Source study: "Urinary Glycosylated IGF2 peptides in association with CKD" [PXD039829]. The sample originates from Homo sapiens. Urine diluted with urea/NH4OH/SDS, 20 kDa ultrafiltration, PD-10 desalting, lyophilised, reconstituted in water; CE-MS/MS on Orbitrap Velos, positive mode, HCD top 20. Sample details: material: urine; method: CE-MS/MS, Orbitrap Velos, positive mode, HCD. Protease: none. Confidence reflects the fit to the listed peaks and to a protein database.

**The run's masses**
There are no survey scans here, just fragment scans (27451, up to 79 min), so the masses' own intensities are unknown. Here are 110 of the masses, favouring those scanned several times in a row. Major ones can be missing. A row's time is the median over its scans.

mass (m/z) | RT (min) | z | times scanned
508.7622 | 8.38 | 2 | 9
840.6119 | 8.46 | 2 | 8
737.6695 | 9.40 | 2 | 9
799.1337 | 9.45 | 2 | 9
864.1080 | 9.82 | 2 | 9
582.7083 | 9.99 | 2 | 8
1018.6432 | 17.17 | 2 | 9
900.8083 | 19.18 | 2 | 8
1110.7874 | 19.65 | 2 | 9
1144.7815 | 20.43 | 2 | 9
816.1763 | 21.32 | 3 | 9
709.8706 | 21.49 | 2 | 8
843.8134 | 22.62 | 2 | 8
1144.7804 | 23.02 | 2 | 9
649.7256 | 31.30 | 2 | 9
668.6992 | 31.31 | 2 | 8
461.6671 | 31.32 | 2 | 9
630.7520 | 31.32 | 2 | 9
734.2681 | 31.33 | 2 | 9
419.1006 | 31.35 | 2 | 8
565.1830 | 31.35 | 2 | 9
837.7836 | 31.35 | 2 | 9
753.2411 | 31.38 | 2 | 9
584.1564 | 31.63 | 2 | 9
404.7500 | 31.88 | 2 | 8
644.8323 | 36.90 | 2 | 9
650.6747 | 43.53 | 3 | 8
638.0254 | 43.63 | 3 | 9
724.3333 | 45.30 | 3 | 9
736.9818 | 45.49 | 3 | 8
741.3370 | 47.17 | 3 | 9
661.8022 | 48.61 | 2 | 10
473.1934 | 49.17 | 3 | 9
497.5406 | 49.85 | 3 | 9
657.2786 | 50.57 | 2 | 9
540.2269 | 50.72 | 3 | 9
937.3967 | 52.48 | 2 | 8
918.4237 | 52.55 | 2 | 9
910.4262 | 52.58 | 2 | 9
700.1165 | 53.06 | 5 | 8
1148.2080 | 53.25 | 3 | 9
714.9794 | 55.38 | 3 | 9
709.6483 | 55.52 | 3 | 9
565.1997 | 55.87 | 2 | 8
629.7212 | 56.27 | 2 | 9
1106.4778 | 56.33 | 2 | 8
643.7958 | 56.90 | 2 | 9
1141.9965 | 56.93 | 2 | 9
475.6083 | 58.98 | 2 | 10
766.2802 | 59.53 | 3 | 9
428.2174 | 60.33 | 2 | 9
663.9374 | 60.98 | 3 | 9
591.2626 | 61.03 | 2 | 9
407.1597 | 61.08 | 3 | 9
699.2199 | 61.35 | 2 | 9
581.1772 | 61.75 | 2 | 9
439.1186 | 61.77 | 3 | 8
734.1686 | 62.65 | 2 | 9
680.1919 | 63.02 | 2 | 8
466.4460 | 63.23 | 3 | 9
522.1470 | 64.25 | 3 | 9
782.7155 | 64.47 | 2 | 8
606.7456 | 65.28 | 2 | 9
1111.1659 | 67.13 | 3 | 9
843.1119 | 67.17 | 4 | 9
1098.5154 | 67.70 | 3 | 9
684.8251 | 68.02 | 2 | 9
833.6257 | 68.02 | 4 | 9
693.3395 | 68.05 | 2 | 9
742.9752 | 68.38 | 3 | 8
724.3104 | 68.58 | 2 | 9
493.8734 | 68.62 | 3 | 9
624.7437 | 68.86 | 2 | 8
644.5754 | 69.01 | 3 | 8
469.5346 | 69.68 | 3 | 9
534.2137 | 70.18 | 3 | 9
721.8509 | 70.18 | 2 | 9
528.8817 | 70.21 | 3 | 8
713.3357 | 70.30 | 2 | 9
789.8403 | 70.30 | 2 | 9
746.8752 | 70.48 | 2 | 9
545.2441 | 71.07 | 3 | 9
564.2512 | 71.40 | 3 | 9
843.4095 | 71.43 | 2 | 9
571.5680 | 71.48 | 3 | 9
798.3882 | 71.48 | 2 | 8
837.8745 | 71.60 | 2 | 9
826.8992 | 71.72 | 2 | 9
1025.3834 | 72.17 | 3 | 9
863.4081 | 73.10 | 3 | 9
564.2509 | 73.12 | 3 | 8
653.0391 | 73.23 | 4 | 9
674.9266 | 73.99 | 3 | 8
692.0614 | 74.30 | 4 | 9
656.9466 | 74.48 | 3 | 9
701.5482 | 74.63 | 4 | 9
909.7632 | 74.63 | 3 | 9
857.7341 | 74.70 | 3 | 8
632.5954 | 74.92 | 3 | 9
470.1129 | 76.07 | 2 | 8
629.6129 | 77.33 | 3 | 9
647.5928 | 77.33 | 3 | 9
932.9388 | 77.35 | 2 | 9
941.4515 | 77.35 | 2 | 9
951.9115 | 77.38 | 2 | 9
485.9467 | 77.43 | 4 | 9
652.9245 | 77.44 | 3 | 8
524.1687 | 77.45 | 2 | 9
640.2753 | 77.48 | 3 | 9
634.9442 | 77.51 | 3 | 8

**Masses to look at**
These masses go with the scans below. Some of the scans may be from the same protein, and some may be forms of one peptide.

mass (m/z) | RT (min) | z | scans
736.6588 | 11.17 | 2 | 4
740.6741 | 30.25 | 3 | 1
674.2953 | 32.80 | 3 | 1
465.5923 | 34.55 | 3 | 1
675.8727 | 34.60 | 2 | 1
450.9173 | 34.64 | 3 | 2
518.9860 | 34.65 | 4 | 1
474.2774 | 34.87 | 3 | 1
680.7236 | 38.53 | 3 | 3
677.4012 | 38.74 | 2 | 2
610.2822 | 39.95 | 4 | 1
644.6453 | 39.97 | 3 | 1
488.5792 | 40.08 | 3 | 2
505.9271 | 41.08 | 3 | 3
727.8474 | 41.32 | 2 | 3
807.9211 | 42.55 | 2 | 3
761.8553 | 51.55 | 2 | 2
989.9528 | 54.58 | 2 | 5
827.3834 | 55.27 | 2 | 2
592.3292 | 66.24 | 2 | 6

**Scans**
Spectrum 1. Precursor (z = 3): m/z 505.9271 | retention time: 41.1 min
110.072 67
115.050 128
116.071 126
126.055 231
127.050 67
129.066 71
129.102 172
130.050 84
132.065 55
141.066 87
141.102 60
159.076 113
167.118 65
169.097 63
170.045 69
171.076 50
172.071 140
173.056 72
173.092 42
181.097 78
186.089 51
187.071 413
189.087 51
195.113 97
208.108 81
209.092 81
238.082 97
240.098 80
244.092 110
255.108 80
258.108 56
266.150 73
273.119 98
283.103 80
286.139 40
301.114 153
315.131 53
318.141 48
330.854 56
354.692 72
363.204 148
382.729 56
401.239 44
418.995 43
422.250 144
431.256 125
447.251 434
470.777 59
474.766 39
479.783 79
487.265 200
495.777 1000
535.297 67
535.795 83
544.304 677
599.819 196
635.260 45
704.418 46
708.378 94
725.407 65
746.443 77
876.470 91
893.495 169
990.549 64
Candidate: GGGEQPPPAPAPRRE
Confidence in the match: near certain
Fragment assignments: 495.777 = y9++, 544.304 = y10++, 447.251 = y8++, 187.071 = GE internal, 487.265 = y9-NH3++, 599.819 = y11-NH3++, 893.495 = y8, 301.114 = b4, 363.204 = y6++, 422.250 = PAPR internal, 172.071 = b3, 115.050 = b2, 159.076 = GE-CO internal, 244.092 = GGE internal, 273.119 = a4, 195.113 = PP internal, 708.378 = y6-NH3, 876.470 = y8-NH3, 130.050 = y1-H2O, 535.795 = y10-NH3++, 240.098 = EQ-H2O internal, 283.103 = b4-H2O, 266.150 = PPA internal, 354.692 = y6-NH3++, 535.297 = y10-H2O++, 167.118 = PP-CO internal, 725.407 = y6, 990.549 = y9, 169.097 = PA internal, 141.102 = PA-CO internal, 258.108 = EQ internal, 315.131 = GEQ internal

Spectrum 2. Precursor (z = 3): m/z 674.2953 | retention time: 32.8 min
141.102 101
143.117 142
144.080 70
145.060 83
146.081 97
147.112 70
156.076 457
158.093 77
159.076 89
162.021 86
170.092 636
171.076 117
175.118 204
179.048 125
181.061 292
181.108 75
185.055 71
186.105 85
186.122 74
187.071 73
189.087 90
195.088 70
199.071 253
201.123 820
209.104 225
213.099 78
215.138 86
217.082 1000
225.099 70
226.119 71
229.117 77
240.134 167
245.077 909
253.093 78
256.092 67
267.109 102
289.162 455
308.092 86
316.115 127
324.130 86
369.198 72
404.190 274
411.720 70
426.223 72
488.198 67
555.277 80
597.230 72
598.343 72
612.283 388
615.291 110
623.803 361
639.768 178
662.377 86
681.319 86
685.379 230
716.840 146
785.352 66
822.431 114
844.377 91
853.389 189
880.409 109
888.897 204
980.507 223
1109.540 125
Candidate: DEAGSEADHEGTHSTKRGH
Confidence in the match: near certain
Fragment assignments: 217.082 = a2, 245.077 = b2, 156.076 = y1, 623.803 = y11++, 685.379 = y6, 980.507 = y9, 888.897 = y17++, 853.389 = y16++, 716.840 = y13++, 316.115 = b3, 1109.540 = y10, 171.076 = ST-H2O internal, 822.431 = y7, 615.291 = y11-NH3++, 267.109 = HE internal, 844.377 = y16-H2O++, 189.087 = ST internal, 159.076 = GT internal, 681.319 = y12++, 324.130 = ADH internal, 145.060 = GS internal, 555.277 = y10++, 213.099 = y2, 253.093 = DH internal, 187.071 = AD internal, 369.198 = y3, 598.343 = y5, 411.720 = y7++, 225.099 = HS internal, 195.088 = y2-H2O

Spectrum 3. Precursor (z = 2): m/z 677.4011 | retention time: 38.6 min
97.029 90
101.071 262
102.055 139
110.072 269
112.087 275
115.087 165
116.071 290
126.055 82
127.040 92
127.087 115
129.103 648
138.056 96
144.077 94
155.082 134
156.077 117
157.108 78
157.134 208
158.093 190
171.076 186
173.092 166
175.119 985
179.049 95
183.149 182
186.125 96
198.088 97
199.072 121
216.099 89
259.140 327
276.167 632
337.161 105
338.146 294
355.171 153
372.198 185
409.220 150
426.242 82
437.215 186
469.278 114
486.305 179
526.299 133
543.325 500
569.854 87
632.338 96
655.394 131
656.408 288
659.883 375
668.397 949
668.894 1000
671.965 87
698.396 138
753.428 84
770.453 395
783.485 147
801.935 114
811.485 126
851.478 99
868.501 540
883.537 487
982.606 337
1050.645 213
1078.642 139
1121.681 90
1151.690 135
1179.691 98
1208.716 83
Candidate: QSRVLNLGPITR
Confidence in the match: near certain
Fragment assignments: 668.894 = prec-NH3++, 175.119 = y1, 668.397 = prec-H2O++, 276.167 = y2, 868.501 = b8, 543.325 = y5, 883.537 = y8, 770.453 = y7, 982.606 = y9, 259.140 = y2-NH3, 656.408 = y6, 112.087 = immonium R-NH3, 101.071 = a1, 1050.645 = a10, 158.093 = y1-NH3, 372.198 = b3, 486.305 = y4, 355.171 = b3-NH3, 783.485 = a7, 1078.642 = b10, 698.396 = b6, 1151.690 = a11, 155.082 = GP internal, 526.299 = y5-NH3, 811.485 = b7, 199.072 = b2-NH3, 127.087 = GP-CO internal, 469.278 = y4-NH3, 851.478 = b8-NH3, 1179.691 = b11, 198.088 = b2-H2O, 1121.681 = y10-NH3, 216.099 = b2, 569.854 = y10++, 753.428 = y7-NH3, 1208.716 = y11-NH3, 426.242 = b8-NH3++, 157.108 = y1-H2O

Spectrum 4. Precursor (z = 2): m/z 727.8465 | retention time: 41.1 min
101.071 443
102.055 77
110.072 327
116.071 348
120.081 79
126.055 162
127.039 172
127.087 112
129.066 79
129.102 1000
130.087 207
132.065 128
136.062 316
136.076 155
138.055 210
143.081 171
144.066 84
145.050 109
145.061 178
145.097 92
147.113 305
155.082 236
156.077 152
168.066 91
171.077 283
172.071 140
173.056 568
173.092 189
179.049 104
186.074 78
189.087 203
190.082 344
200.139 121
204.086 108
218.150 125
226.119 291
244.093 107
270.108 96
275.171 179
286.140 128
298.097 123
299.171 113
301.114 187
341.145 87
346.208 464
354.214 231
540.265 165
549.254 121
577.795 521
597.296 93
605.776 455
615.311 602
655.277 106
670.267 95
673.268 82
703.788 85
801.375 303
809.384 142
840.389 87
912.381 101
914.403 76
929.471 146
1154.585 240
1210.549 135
Candidate: DGQPGAKGEPGDAGAK
Confidence in the match: near certain
Fragment assignments: 129.102 = y1-H2O, 615.311 = y7, 173.056 = b2, 577.795 = y13++, 346.208 = y4, 101.071 = immonium Q, 147.113 = y1, 801.375 = y9, 226.119 = PGA internal, 1154.585 = y13, 354.214 = PGAK internal, 130.087 = y1-NH3, 301.114 = b3, 275.171 = y3, 145.061 = a2, 929.471 = y10, 218.150 = y2, 200.139 = y2-H2O, 244.093 = GDA internal, 270.108 = PGD internal, 597.296 = y7-H2O, 341.145 = GEPG internal, 840.389 = b9, 102.055 = immonium E

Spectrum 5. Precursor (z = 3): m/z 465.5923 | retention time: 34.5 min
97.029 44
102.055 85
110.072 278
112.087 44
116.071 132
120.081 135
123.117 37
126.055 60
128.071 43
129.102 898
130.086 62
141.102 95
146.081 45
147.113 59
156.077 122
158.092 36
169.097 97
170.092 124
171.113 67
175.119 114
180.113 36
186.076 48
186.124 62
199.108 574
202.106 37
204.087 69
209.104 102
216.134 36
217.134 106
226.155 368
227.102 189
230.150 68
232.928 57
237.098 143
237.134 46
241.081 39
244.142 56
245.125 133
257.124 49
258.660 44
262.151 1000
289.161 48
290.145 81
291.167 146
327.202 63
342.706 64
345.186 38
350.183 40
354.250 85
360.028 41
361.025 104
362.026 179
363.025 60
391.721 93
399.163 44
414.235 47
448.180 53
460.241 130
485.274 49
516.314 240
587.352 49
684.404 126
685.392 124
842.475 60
Candidate: PEPTKSAPAPKKGS
Confidence in the match: very likely
Fragment assignments: 199.108 = a2, 516.314 = y5, 227.102 = b2, 291.167 = y3, 684.404 = y7, 102.055 = immonium E, 342.706 = y7++, 842.475 = y9, 587.352 = y6, 258.660 = y5++

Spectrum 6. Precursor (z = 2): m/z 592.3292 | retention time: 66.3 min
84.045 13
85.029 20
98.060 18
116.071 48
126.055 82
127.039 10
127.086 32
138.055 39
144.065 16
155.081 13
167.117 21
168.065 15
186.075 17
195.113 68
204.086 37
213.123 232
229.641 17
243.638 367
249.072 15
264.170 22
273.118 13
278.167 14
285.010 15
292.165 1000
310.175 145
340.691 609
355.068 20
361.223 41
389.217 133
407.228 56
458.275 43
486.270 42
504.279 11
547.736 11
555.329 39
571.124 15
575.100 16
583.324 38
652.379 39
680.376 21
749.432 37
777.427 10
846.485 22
Candidate: PPPPPPPPPPPP
Confidence in the match: near certain
Fragment assignments: 292.165 = b3, 213.123 = y2, 310.175 = y3, 389.217 = b4, 195.113 = b2, 407.228 = y4, 116.071 = y1, 458.275 = a5, 486.270 = b5, 361.223 = a4, 652.379 = a7, 555.329 = a6, 583.324 = b6, 749.432 = a8, 264.170 = a3, 680.376 = b7, 167.117 = a2, 98.060 = y1-H2O, 504.279 = y5, 777.427 = b8

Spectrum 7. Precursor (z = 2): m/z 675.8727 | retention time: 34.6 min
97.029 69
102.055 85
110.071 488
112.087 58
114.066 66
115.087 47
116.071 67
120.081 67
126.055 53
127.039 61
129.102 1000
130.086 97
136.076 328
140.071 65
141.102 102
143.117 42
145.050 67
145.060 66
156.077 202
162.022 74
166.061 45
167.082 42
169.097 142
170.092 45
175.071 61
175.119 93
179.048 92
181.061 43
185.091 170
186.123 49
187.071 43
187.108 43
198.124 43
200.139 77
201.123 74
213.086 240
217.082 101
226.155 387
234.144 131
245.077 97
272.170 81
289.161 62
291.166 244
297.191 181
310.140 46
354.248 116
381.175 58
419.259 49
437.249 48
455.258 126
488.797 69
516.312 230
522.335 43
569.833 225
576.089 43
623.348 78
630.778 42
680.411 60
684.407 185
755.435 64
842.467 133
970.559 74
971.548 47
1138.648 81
Candidate: PDPAKSAPAPKKGS
Confidence in the match: near certain
Fragment assignments: 291.166 = y3, 213.086 = b2, 516.312 = y5, 569.833 = y12++, 684.407 = y7, 297.191 = PAK internal, 185.091 = a2, 842.467 = y9, 455.258 = PAKSA internal, 354.248 = PKK internal, 1138.648 = y12, 623.348 = b13++, 970.559 = y10, 145.060 = y2-H2O, 755.435 = y8, 381.175 = b4, 419.259 = y4, 971.548 = y10 isotope, 310.140 = b3, 522.335 = PAPKK internal

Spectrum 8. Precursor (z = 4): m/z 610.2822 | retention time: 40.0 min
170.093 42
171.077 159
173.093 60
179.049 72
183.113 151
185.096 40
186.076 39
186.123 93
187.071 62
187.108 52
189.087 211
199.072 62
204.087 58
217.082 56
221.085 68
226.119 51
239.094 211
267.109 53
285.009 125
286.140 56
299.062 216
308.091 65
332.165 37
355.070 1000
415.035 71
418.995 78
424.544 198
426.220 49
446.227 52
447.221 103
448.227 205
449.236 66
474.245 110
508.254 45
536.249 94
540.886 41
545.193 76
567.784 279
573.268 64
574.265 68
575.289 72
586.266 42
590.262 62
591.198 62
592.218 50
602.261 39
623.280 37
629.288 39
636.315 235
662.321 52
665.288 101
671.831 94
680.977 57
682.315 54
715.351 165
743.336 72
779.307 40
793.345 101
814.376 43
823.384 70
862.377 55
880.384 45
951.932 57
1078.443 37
Candidate: (-17.03)-QVSTHEQSESAHGRTGTSTGGRQG
Confidence in the match: near certain
Fragment assignments: 567.784 = y12++, 636.315 = y13++, 448.227 = y14+++, 424.544 = y13+++, 715.351 = y15++, 183.113 = a2, 474.245 = y5, 665.288 = b6, 793.345 = b7, 671.831 = y14++, 536.249 = b5, 575.289 = y6, 743.336 = y22+++, 823.384 = y17++, 187.071 = y2-NH3, 951.932 = y19++, 862.377 = b8-H2O, 662.321 = y7, 880.384 = b8, 508.254 = a5, 814.376 = y17-H2O++, 1078.443 = b10-H2O

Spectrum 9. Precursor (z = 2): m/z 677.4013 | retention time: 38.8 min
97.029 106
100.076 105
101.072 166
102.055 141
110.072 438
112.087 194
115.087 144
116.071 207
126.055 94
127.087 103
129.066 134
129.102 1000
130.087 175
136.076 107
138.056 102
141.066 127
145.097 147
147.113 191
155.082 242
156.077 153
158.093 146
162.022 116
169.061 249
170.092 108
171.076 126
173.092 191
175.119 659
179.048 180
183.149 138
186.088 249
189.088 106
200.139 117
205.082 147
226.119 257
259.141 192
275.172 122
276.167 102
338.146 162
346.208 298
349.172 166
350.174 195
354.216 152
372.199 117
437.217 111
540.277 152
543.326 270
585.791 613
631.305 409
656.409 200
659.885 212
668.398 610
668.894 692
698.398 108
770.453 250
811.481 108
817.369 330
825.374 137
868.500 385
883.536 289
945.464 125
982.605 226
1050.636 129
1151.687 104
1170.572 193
The same precursor as scan 3 and at about the same time. Shared peaks include that scan's b8, y1, y2, y5, y6, y7, y8 and y9.
Candidate: QSRVLNLGPITR
Confidence in the match: near certain
Fragment assignments: 668.894 = prec-NH3++, 175.119 = y1, 668.398 = prec-H2O++, 868.500 = b8, 883.536 = y8, 543.326 = y5, 770.453 = y7, 982.605 = y9, 656.409 = y6, 112.087 = immonium R-NH3, 259.141 = y2-NH3, 101.072 = a1, 158.093 = y1-NH3, 372.199 = b3, 811.481 = b7, 698.398 = b6, 276.167 = y2

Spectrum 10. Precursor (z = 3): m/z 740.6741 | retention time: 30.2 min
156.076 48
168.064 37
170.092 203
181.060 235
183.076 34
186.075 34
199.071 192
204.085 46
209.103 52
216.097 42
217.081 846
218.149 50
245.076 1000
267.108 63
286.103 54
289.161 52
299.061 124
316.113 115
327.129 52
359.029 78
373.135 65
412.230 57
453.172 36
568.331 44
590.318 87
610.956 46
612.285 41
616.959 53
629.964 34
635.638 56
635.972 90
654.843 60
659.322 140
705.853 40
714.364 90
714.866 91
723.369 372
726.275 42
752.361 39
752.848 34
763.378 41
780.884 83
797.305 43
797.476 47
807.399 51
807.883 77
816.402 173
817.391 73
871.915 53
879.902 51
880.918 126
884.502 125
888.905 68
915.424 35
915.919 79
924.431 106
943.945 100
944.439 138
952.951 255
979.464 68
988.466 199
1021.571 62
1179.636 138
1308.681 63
Compared with scan 2, the neutral mass is about 199.14 Da heavier. The peaks in common include scan 2's b2 and b3. Moved by the same mass: scan 2's y2 to 412.230 (y4 here), y3 to 568.331 (y5 here), y5 to 797.476 (y7 here), y6 to 884.502 (y8 here), y7 to 1021.571 (y9 here).
Candidate: DEAGSEADHEGTHSTKRGHAK
Confidence in the match: near certain
Fragment assignments: 245.076 = b2, 217.081 = a2, 723.369 = y13++, 952.951 = y18++, 988.466 = y19++, 816.402 = y15++, 659.322 = y19+++, 1179.636 = y11, 944.439 = y18-NH3++, 880.918 = y16++, 884.502 = y8, 316.113 = b3, 924.431 = y17++, 943.945 = y18-H2O++, 714.866 = y13-NH3++, 714.364 = y13-H2O++, 635.972 = y18+++ isotope, 590.318 = y11++, 780.884 = y14++, 915.919 = y17-NH3++, 807.883 = y15-NH3++, 979.464 = y19-H2O++, 373.135 = b4, 1308.681 = y12, 267.108 = HE internal, 1021.571 = y9, 654.843 = y12++, 412.230 = y4, 635.638 = y18+++, 871.915 = y16-H2O++, 209.103 = HA internal, 807.399 = y15-H2O++, 218.149 = y2, 797.476 = y7, 568.331 = y5, 216.097 = AGS internal, 453.172 = EADH internal, 915.424 = y17-H2O++

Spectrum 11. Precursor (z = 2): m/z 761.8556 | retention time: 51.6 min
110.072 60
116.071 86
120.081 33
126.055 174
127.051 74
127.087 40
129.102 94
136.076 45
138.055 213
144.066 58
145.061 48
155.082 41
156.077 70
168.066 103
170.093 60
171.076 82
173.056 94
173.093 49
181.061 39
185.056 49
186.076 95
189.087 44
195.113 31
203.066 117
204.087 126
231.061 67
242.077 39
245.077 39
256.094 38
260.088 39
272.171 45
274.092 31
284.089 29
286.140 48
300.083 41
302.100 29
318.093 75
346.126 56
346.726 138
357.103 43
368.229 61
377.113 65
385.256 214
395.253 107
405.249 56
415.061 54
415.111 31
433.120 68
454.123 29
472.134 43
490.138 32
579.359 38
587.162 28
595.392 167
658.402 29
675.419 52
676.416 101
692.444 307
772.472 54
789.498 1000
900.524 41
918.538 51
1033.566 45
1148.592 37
Candidate: GDSDDDEPPPLPRL
Confidence in the match: near certain
Fragment assignments: 789.498 = y7, 692.444 = y6, 385.256 = y3, 595.392 = y5, 203.066 = DS internal, 395.253 = y7++, 173.056 = b2, 318.093 = DSD internal, 433.120 = DSDD internal, 231.061 = DD internal, 368.229 = y3-NH3, 405.249 = PPPL internal, 772.472 = y7-NH3, 675.419 = y6-NH3, 918.538 = y8, 185.056 = DS-H2O internal, 145.061 = a2, 1033.566 = y9, 357.103 = b4-H2O, 472.134 = b5-H2O, 300.083 = DSD-H2O internal, 900.524 = y8-H2O, 260.088 = b3, 245.077 = DE internal, 242.077 = b3-H2O, 1148.592 = y10, 490.138 = b5, 195.113 = PP internal, 658.402 = PPPLPR internal, 587.162 = b6-H2O

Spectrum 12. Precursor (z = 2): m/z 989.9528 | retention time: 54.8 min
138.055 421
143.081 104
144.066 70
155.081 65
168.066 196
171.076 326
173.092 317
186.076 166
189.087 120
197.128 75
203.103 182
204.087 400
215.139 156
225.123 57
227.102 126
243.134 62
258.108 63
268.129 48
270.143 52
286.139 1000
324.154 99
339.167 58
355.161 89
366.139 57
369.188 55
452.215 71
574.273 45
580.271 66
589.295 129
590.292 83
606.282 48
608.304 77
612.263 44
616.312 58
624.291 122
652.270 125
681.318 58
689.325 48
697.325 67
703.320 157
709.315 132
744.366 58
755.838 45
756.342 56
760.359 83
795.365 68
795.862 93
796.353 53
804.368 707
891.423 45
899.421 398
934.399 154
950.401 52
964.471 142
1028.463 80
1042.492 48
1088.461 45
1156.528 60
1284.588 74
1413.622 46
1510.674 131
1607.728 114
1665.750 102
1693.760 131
Candidate: ELEPPEQQEPGERQEPS
Confidence in the match: near certain
Fragment assignments: 804.368 = y14++, 899.421 = y8, 203.103 = y2, 215.139 = a2, 709.315 = PPEQQE internal, 1510.674 = y13, 1607.728 = y14, 324.154 = EPP internal, 795.862 = y14-NH3++, 355.161 = PEQ internal, 760.359 = b13++, 1028.463 = y9, 1284.588 = y11, 452.215 = PPEQ internal, 795.365 = y14-H2O++, 697.325 = PGERQE internal, 580.271 = PPEQQ internal, 243.134 = b2, 1156.528 = y10, 225.123 = b2-H2O, 756.342 = y13++ isotope, 796.353 = y14-NH3++ isotope, 1413.622 = y12, 755.838 = y13++, 612.263 = PEQQE internal

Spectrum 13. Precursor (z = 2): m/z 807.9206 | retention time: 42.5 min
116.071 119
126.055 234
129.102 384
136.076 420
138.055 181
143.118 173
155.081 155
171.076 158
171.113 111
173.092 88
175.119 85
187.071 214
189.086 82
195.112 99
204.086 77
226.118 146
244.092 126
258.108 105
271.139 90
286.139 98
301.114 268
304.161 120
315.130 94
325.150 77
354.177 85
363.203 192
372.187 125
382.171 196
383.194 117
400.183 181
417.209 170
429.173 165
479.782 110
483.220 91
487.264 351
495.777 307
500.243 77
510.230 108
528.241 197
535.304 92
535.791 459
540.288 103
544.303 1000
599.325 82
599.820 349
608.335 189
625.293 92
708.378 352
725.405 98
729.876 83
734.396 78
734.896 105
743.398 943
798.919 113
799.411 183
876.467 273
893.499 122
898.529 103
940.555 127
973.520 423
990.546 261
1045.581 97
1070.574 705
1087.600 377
Compared with scan 1, the neutral mass is about 99.07 Da heavier. Shared peaks include scan 1's y6, y8, y9, y9++ and y10++. Shifted by that mass: scan 1's b3 to 271.139 (b4 here), b4 to 400.183 (b5 here).
Candidate: VGGGEQPPPAPAPRRE
Confidence in the match: near certain
Fragment assignments: 544.303 = y10++, 1070.574 = y10-NH3, 535.791 = y10-NH3++, 973.520 = y9-NH3, 129.102 = a2, 1087.600 = y10, 708.378 = y6-NH3, 487.264 = y9-NH3++, 599.820 = y11-NH3++, 495.777 = y9++, 876.467 = y8-NH3, 301.114 = GGGE internal, 990.546 = y9, 187.071 = GE internal, 528.241 = b6, 382.171 = b5-H2O, 363.203 = PPPA internal, 608.335 = y11++, 799.411 = prec-NH3++, 400.183 = b5, 226.118 = QP internal, 244.092 = GGE internal, 372.187 = a5, 893.499 = y8, 304.161 = y2, 798.919 = prec-H2O++, 510.230 = b6-H2O, 734.896 = b15++ isotope, 258.108 = EQ internal, 540.288 = y4-NH3, 195.112 = PP internal, 725.405 = y6, 315.130 = GEQ internal, 625.293 = b7, 271.139 = b4, 729.876 = y14++, 599.325 = y11-H2O++, 734.396 = b15++, 500.243 = a6

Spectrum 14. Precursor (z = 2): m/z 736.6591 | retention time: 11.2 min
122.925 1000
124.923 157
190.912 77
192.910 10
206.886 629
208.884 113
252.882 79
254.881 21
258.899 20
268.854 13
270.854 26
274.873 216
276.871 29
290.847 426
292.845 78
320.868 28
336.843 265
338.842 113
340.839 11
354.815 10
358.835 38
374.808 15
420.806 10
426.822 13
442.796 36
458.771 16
Candidate: not identified

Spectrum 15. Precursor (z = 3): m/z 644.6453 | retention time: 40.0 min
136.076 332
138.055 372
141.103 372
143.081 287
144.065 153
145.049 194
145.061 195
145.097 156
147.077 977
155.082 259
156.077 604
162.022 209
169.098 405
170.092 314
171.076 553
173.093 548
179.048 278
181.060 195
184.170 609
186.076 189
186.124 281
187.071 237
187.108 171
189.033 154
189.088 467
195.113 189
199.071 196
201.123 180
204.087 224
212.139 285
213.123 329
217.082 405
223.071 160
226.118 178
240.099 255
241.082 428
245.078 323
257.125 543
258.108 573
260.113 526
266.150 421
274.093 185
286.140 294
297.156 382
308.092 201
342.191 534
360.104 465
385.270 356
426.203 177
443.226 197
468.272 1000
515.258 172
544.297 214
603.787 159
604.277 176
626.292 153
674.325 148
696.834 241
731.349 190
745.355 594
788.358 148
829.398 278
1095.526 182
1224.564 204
Candidate: DEDLSHRNKEPPAPAQQ
Confidence in the match: very likely
Fragment assignments: 147.077 = y1, 745.355 = b13++, 258.108 = y2-NH3, 257.125 = y2-H2O, 360.104 = b3, 266.150 = PPA internal, 217.082 = a2, 297.156 = PAQ internal, 245.078 = b2, 829.398 = b15++, 1224.564 = b10, 443.226 = y4, 1095.526 = b9, 426.203 = y4-NH3, 604.277 = b10-NH3++, 603.787 = b10-H2O++

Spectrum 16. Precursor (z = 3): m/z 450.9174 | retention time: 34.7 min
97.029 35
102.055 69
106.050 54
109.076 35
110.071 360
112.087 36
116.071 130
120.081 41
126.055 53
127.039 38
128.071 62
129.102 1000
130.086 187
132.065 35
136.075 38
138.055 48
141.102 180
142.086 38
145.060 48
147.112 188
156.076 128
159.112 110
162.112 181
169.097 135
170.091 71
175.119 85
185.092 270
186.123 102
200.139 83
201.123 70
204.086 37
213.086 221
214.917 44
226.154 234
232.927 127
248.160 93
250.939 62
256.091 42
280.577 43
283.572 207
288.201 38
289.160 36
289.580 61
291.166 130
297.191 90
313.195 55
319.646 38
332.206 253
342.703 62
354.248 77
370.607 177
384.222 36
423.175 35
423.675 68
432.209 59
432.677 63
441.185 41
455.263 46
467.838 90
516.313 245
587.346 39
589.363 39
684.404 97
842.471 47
Same neutral mass as scan 7, at another charge and at about the same time. Recurring here: that scan's b2, y3, y5, y7 and y9.
Candidate: PDPAKSAPAPKKGS
Confidence in the match: near certain
Fragment assignments: 185.092 = a2, 516.313 = y5, 213.086 = b2, 291.166 = y3, 684.404 = y7, 342.703 = y7++, 106.050 = y1, 145.060 = y2-H2O, 842.471 = y9, 587.346 = y6

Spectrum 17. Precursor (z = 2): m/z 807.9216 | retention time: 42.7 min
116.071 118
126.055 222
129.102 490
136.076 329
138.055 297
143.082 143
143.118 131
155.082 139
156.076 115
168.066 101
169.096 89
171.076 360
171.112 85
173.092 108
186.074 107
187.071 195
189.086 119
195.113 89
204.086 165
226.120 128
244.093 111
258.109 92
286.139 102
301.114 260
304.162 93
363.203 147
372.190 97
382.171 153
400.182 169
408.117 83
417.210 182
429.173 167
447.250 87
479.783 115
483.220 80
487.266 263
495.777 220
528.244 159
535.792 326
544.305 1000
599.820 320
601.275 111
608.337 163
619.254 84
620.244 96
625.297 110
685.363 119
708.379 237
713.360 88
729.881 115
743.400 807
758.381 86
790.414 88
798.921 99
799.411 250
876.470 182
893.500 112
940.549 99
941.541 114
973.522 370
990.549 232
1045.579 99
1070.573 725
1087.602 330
Same precursor as scan 13 and at about the same time. Recurring here: scan 13's y2, y8, y9, y9++, y10, y10++, y11++ and y14++.
Candidate: VGGGEQPPPAPAPRRE
Confidence in the match: very likely
Fragment assignments: 544.305 = y10++, 1070.573 = y10-NH3, 129.102 = a2, 973.522 = y9-NH3, 1087.602 = y10, 535.792 = y10-NH3++, 599.820 = y11-NH3++, 487.266 = y9-NH3++, 301.114 = GGGE internal, 799.411 = prec-NH3++, 708.379 = y6-NH3, 990.549 = y9, 495.777 = y9++, 187.071 = GE internal, 876.470 = y8-NH3, 400.182 = b5, 608.337 = y11++, 528.244 = b6, 382.171 = b5-H2O, 363.203 = PPPA internal, 226.120 = QP internal, 729.881 = y14++, 893.500 = y8, 244.093 = GGE internal, 625.297 = b7, 798.921 = prec-H2O++, 372.190 = a5, 304.162 = y2, 258.109 = EQ internal, 195.113 = PP internal, 169.096 = PA internal, 447.250 = y8++, 758.381 = y15++

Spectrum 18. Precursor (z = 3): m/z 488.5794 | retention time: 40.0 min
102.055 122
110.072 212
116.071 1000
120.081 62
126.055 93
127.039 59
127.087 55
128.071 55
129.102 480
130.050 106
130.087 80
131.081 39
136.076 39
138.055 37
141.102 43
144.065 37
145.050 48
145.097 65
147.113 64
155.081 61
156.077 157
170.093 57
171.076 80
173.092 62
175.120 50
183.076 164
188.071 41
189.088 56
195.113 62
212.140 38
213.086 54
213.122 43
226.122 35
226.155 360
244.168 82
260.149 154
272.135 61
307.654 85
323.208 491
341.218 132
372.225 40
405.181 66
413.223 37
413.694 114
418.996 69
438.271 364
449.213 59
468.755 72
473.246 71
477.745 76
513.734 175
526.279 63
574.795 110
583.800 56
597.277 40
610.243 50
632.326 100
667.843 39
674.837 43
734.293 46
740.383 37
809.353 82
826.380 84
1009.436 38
Candidate: (+42.01)-SAPDEGRRDPPKP
Confidence in the match: near certain
Fragment assignments: 116.071 = y1, 323.208 = y3-H2O, 438.271 = y4, 226.155 = y2-H2O, 513.734 = b9++, 183.076 = b2-H2O, 341.218 = y3, 102.055 = a1, 574.795 = y10-H2O++, 130.050 = b1, 632.326 = y11++, 244.168 = y2, 173.092 = a2, 583.800 = y10++, 674.837 = b12++, 667.843 = y12++, 1009.436 = b9-NH3

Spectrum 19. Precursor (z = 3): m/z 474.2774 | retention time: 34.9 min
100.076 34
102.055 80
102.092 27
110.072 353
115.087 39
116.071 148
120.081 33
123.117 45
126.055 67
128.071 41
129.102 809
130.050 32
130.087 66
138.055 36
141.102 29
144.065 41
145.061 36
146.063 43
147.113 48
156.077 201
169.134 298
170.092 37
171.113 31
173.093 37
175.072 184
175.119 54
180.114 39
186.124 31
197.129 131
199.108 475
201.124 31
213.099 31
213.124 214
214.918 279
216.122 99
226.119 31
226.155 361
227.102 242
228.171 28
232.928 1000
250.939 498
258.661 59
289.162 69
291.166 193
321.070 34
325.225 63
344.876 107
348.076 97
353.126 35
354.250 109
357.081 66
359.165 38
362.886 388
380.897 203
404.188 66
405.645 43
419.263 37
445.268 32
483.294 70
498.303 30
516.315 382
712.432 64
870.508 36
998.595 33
Candidate: PEPVKSAPVPKKGS
Confidence in the match: near certain
Fragment assignments: 199.108 = a2, 516.315 = y5, 227.102 = b2, 291.166 = y3, 102.055 = immonium E, 712.432 = y7, 258.661 = y5++, 419.263 = y4, 145.061 = y2-H2O, 870.508 = y9, 998.595 = y10, 201.124 = y4-H2O++, 498.303 = y5-H2O

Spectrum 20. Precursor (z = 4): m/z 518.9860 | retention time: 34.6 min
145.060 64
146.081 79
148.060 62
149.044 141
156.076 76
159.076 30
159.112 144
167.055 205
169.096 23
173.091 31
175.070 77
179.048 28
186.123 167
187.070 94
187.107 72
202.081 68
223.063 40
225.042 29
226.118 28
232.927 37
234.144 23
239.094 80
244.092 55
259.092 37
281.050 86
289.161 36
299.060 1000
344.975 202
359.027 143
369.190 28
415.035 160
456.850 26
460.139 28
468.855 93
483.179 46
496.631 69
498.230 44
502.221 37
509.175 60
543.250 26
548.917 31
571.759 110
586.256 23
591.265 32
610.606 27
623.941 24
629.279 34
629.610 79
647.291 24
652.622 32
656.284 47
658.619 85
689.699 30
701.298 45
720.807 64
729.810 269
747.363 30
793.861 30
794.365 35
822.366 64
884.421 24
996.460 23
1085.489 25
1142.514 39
Candidate: VSGGEGKGGSDGGGSHRKEGEE
Confidence in the match: near certain
Fragment assignments: 729.810 = y15++, 159.112 = a2, 571.759 = y11++, 658.619 = y21+++, 629.610 = y20+++, 187.107 = b2, 202.081 = SGG internal, 720.807 = y15-H2O++, 822.366 = y17++, 148.060 = y1, 244.092 = GGE internal, 701.298 = y14++, 1142.514 = y11, 259.092 = y2-H2O, 794.365 = y16++ isotope, 629.279 = y12++, 591.265 = y5, 747.363 = y6, 793.861 = y16++, 226.118 = b3-H2O, 610.606 = y19+++, 543.250 = y10++, 1085.489 = y10, 884.421 = y7, 169.096 = b2-H2O, 586.256 = b15-H2O++

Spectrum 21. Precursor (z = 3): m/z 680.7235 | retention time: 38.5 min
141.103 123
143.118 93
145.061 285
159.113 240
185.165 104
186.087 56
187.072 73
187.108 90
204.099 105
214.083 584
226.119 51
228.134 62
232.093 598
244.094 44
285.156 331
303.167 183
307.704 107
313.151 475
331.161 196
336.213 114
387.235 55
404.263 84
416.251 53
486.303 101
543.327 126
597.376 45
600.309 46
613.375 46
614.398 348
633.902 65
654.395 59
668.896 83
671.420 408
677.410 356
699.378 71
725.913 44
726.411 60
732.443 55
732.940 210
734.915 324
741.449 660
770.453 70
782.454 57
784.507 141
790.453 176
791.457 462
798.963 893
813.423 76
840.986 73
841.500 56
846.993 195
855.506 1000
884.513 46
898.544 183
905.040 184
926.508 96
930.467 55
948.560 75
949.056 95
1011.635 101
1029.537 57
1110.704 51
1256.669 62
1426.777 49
Candidate: SGSVIDQSRVLNLGPITRK
Confidence in the match: near certain
Fragment assignments: 855.506 = y15++, 798.963 = y14++, 741.449 = y13++, 232.093 = b3, 214.083 = b3-H2O, 313.151 = b4-H2O, 671.420 = y6, 614.398 = y5, 285.156 = NLG internal, 145.061 = b2, 159.113 = SV-CO internal, 732.940 = y13-NH3++, 331.161 = b4, 846.993 = y15-NH3++, 905.040 = y16++, 898.544 = y8, 303.167 = a4, 790.453 = y14-NH3++, 784.507 = y7, 336.213 = y6++, 307.704 = y5++, 204.099 = a3, 1011.635 = y9, 949.056 = y17++ isotope, 187.108 = SV internal, 404.263 = y3, 948.560 = y17++, 633.902 = y11++, 1256.669 = b12, 228.134 = LN internal, 654.395 = y6-NH3, 1029.537 = b10, 732.443 = y13-H2O++, 930.467 = b9, 387.235 = y3-NH3, 1110.704 = y10, 1426.777 = b14, 597.376 = y5-NH3, 244.094 = DQ internal

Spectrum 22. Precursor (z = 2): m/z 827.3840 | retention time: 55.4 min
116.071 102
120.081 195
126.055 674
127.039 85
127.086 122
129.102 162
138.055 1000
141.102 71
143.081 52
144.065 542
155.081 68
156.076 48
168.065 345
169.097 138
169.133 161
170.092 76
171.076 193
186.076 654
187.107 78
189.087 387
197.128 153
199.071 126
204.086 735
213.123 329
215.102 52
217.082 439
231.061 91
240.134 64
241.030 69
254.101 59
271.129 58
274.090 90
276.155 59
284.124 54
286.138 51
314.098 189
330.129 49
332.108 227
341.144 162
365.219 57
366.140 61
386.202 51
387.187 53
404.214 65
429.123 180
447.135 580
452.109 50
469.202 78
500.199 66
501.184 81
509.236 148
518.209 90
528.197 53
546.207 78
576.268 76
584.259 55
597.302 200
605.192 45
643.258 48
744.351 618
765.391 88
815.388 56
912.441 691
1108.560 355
Candidate: DTDDVPVPAPAGDQKE
Confidence in the match: near certain
Fragment assignments: 912.441 = y9, 744.351 = y7, 447.135 = b4, 217.082 = b2, 189.087 = a2, 1108.560 = y11, 332.108 = b3, 597.302 = PAGDQK internal, 314.098 = b3-H2O, 429.123 = b4-H2O, 341.144 = PAGD internal, 509.236 = PAPAGD internal, 199.071 = b2-H2O, 518.209 = a5, 469.202 = PAGDQ internal, 546.207 = b5, 576.268 = y5, 404.214 = y3, 240.134 = APA internal, 276.155 = y2, 365.219 = PVPA internal, 815.388 = y8, 528.197 = b5-H2O, 387.187 = y3-NH3, 386.202 = y3-H2O, 330.129 = DDV internal, 643.258 = b6

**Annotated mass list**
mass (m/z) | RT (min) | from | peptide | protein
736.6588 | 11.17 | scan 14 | no label | -
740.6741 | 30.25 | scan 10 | DEAGSEADHEGTHSTKRGHAK | FGA
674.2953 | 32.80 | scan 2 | DEAGSEADHEGTHSTKRGH | FGA
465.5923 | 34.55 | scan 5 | PEPTKSAPAPKKGS | H2BC5
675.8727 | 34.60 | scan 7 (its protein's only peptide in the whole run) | PDPAKSAPAPKKGS | H2BC9 (or a close relative) (rests on one peptide)
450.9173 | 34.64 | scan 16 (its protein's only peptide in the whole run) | PDPAKSAPAPKKGS | H2BC9 (or a close relative) (rests on one peptide)
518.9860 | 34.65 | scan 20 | VSGGEGKGGSDGGGSHRKEGEE | CD99
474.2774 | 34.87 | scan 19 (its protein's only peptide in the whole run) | PEPVKSAPVPKKGS | H2BC14 (rests on one peptide)
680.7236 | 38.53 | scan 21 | SGSVIDQSRVLNLGPITRK | UMOD
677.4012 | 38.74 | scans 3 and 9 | QSRVLNLGPITR | UMOD
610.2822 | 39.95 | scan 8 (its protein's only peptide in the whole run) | (-17.03)-QVSTHEQSESAHGRTGTSTGGRQG | FLG, a contaminant (rests on one peptide)
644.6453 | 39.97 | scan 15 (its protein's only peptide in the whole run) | DEDLSHRNKEPPAPAQQ | TMEM165 (rests on one peptide)
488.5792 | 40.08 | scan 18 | (+42.01)-SAPDEGRRDPPKP | PLIN4
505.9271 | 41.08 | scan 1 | GGGEQPPPAPAPRRE | XYLT1
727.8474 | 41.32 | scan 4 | DGQPGAKGEPGDAGAK | COL1A1
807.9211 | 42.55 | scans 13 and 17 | VGGGEQPPPAPAPRRE | XYLT1
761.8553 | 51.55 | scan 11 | GDSDDDEPPPLPRL | PGRMC1
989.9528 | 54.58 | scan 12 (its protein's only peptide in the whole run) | ELEPPEQQEPGERQEPS | ITGA7 (rests on one peptide)
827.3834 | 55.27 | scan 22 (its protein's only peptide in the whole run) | DTDDVPVPAPAGDQKE | NUCB1 (rests on one peptide)
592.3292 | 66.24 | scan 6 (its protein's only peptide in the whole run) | PPPPPPPPPPPP | HOXB4 (or a close relative) (rests on one peptide)

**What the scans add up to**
- Scans 1, 13 and 17: 2 peptides of Xylosyltransferase 1 (XYLT1, Q86Y38). These scans cover residues 51-66 of its 959 residues.
- Scans 2 and 10: 2 peptides of Fibrinogen alpha chain (FGA, P02671). These scans cover residues 605-625 of its 866 residues.
- Scans 3, 9 and 21: 2 peptides of Uromodulin (UMOD, P07911). These scans cover residues 589-607 of its 640 residues.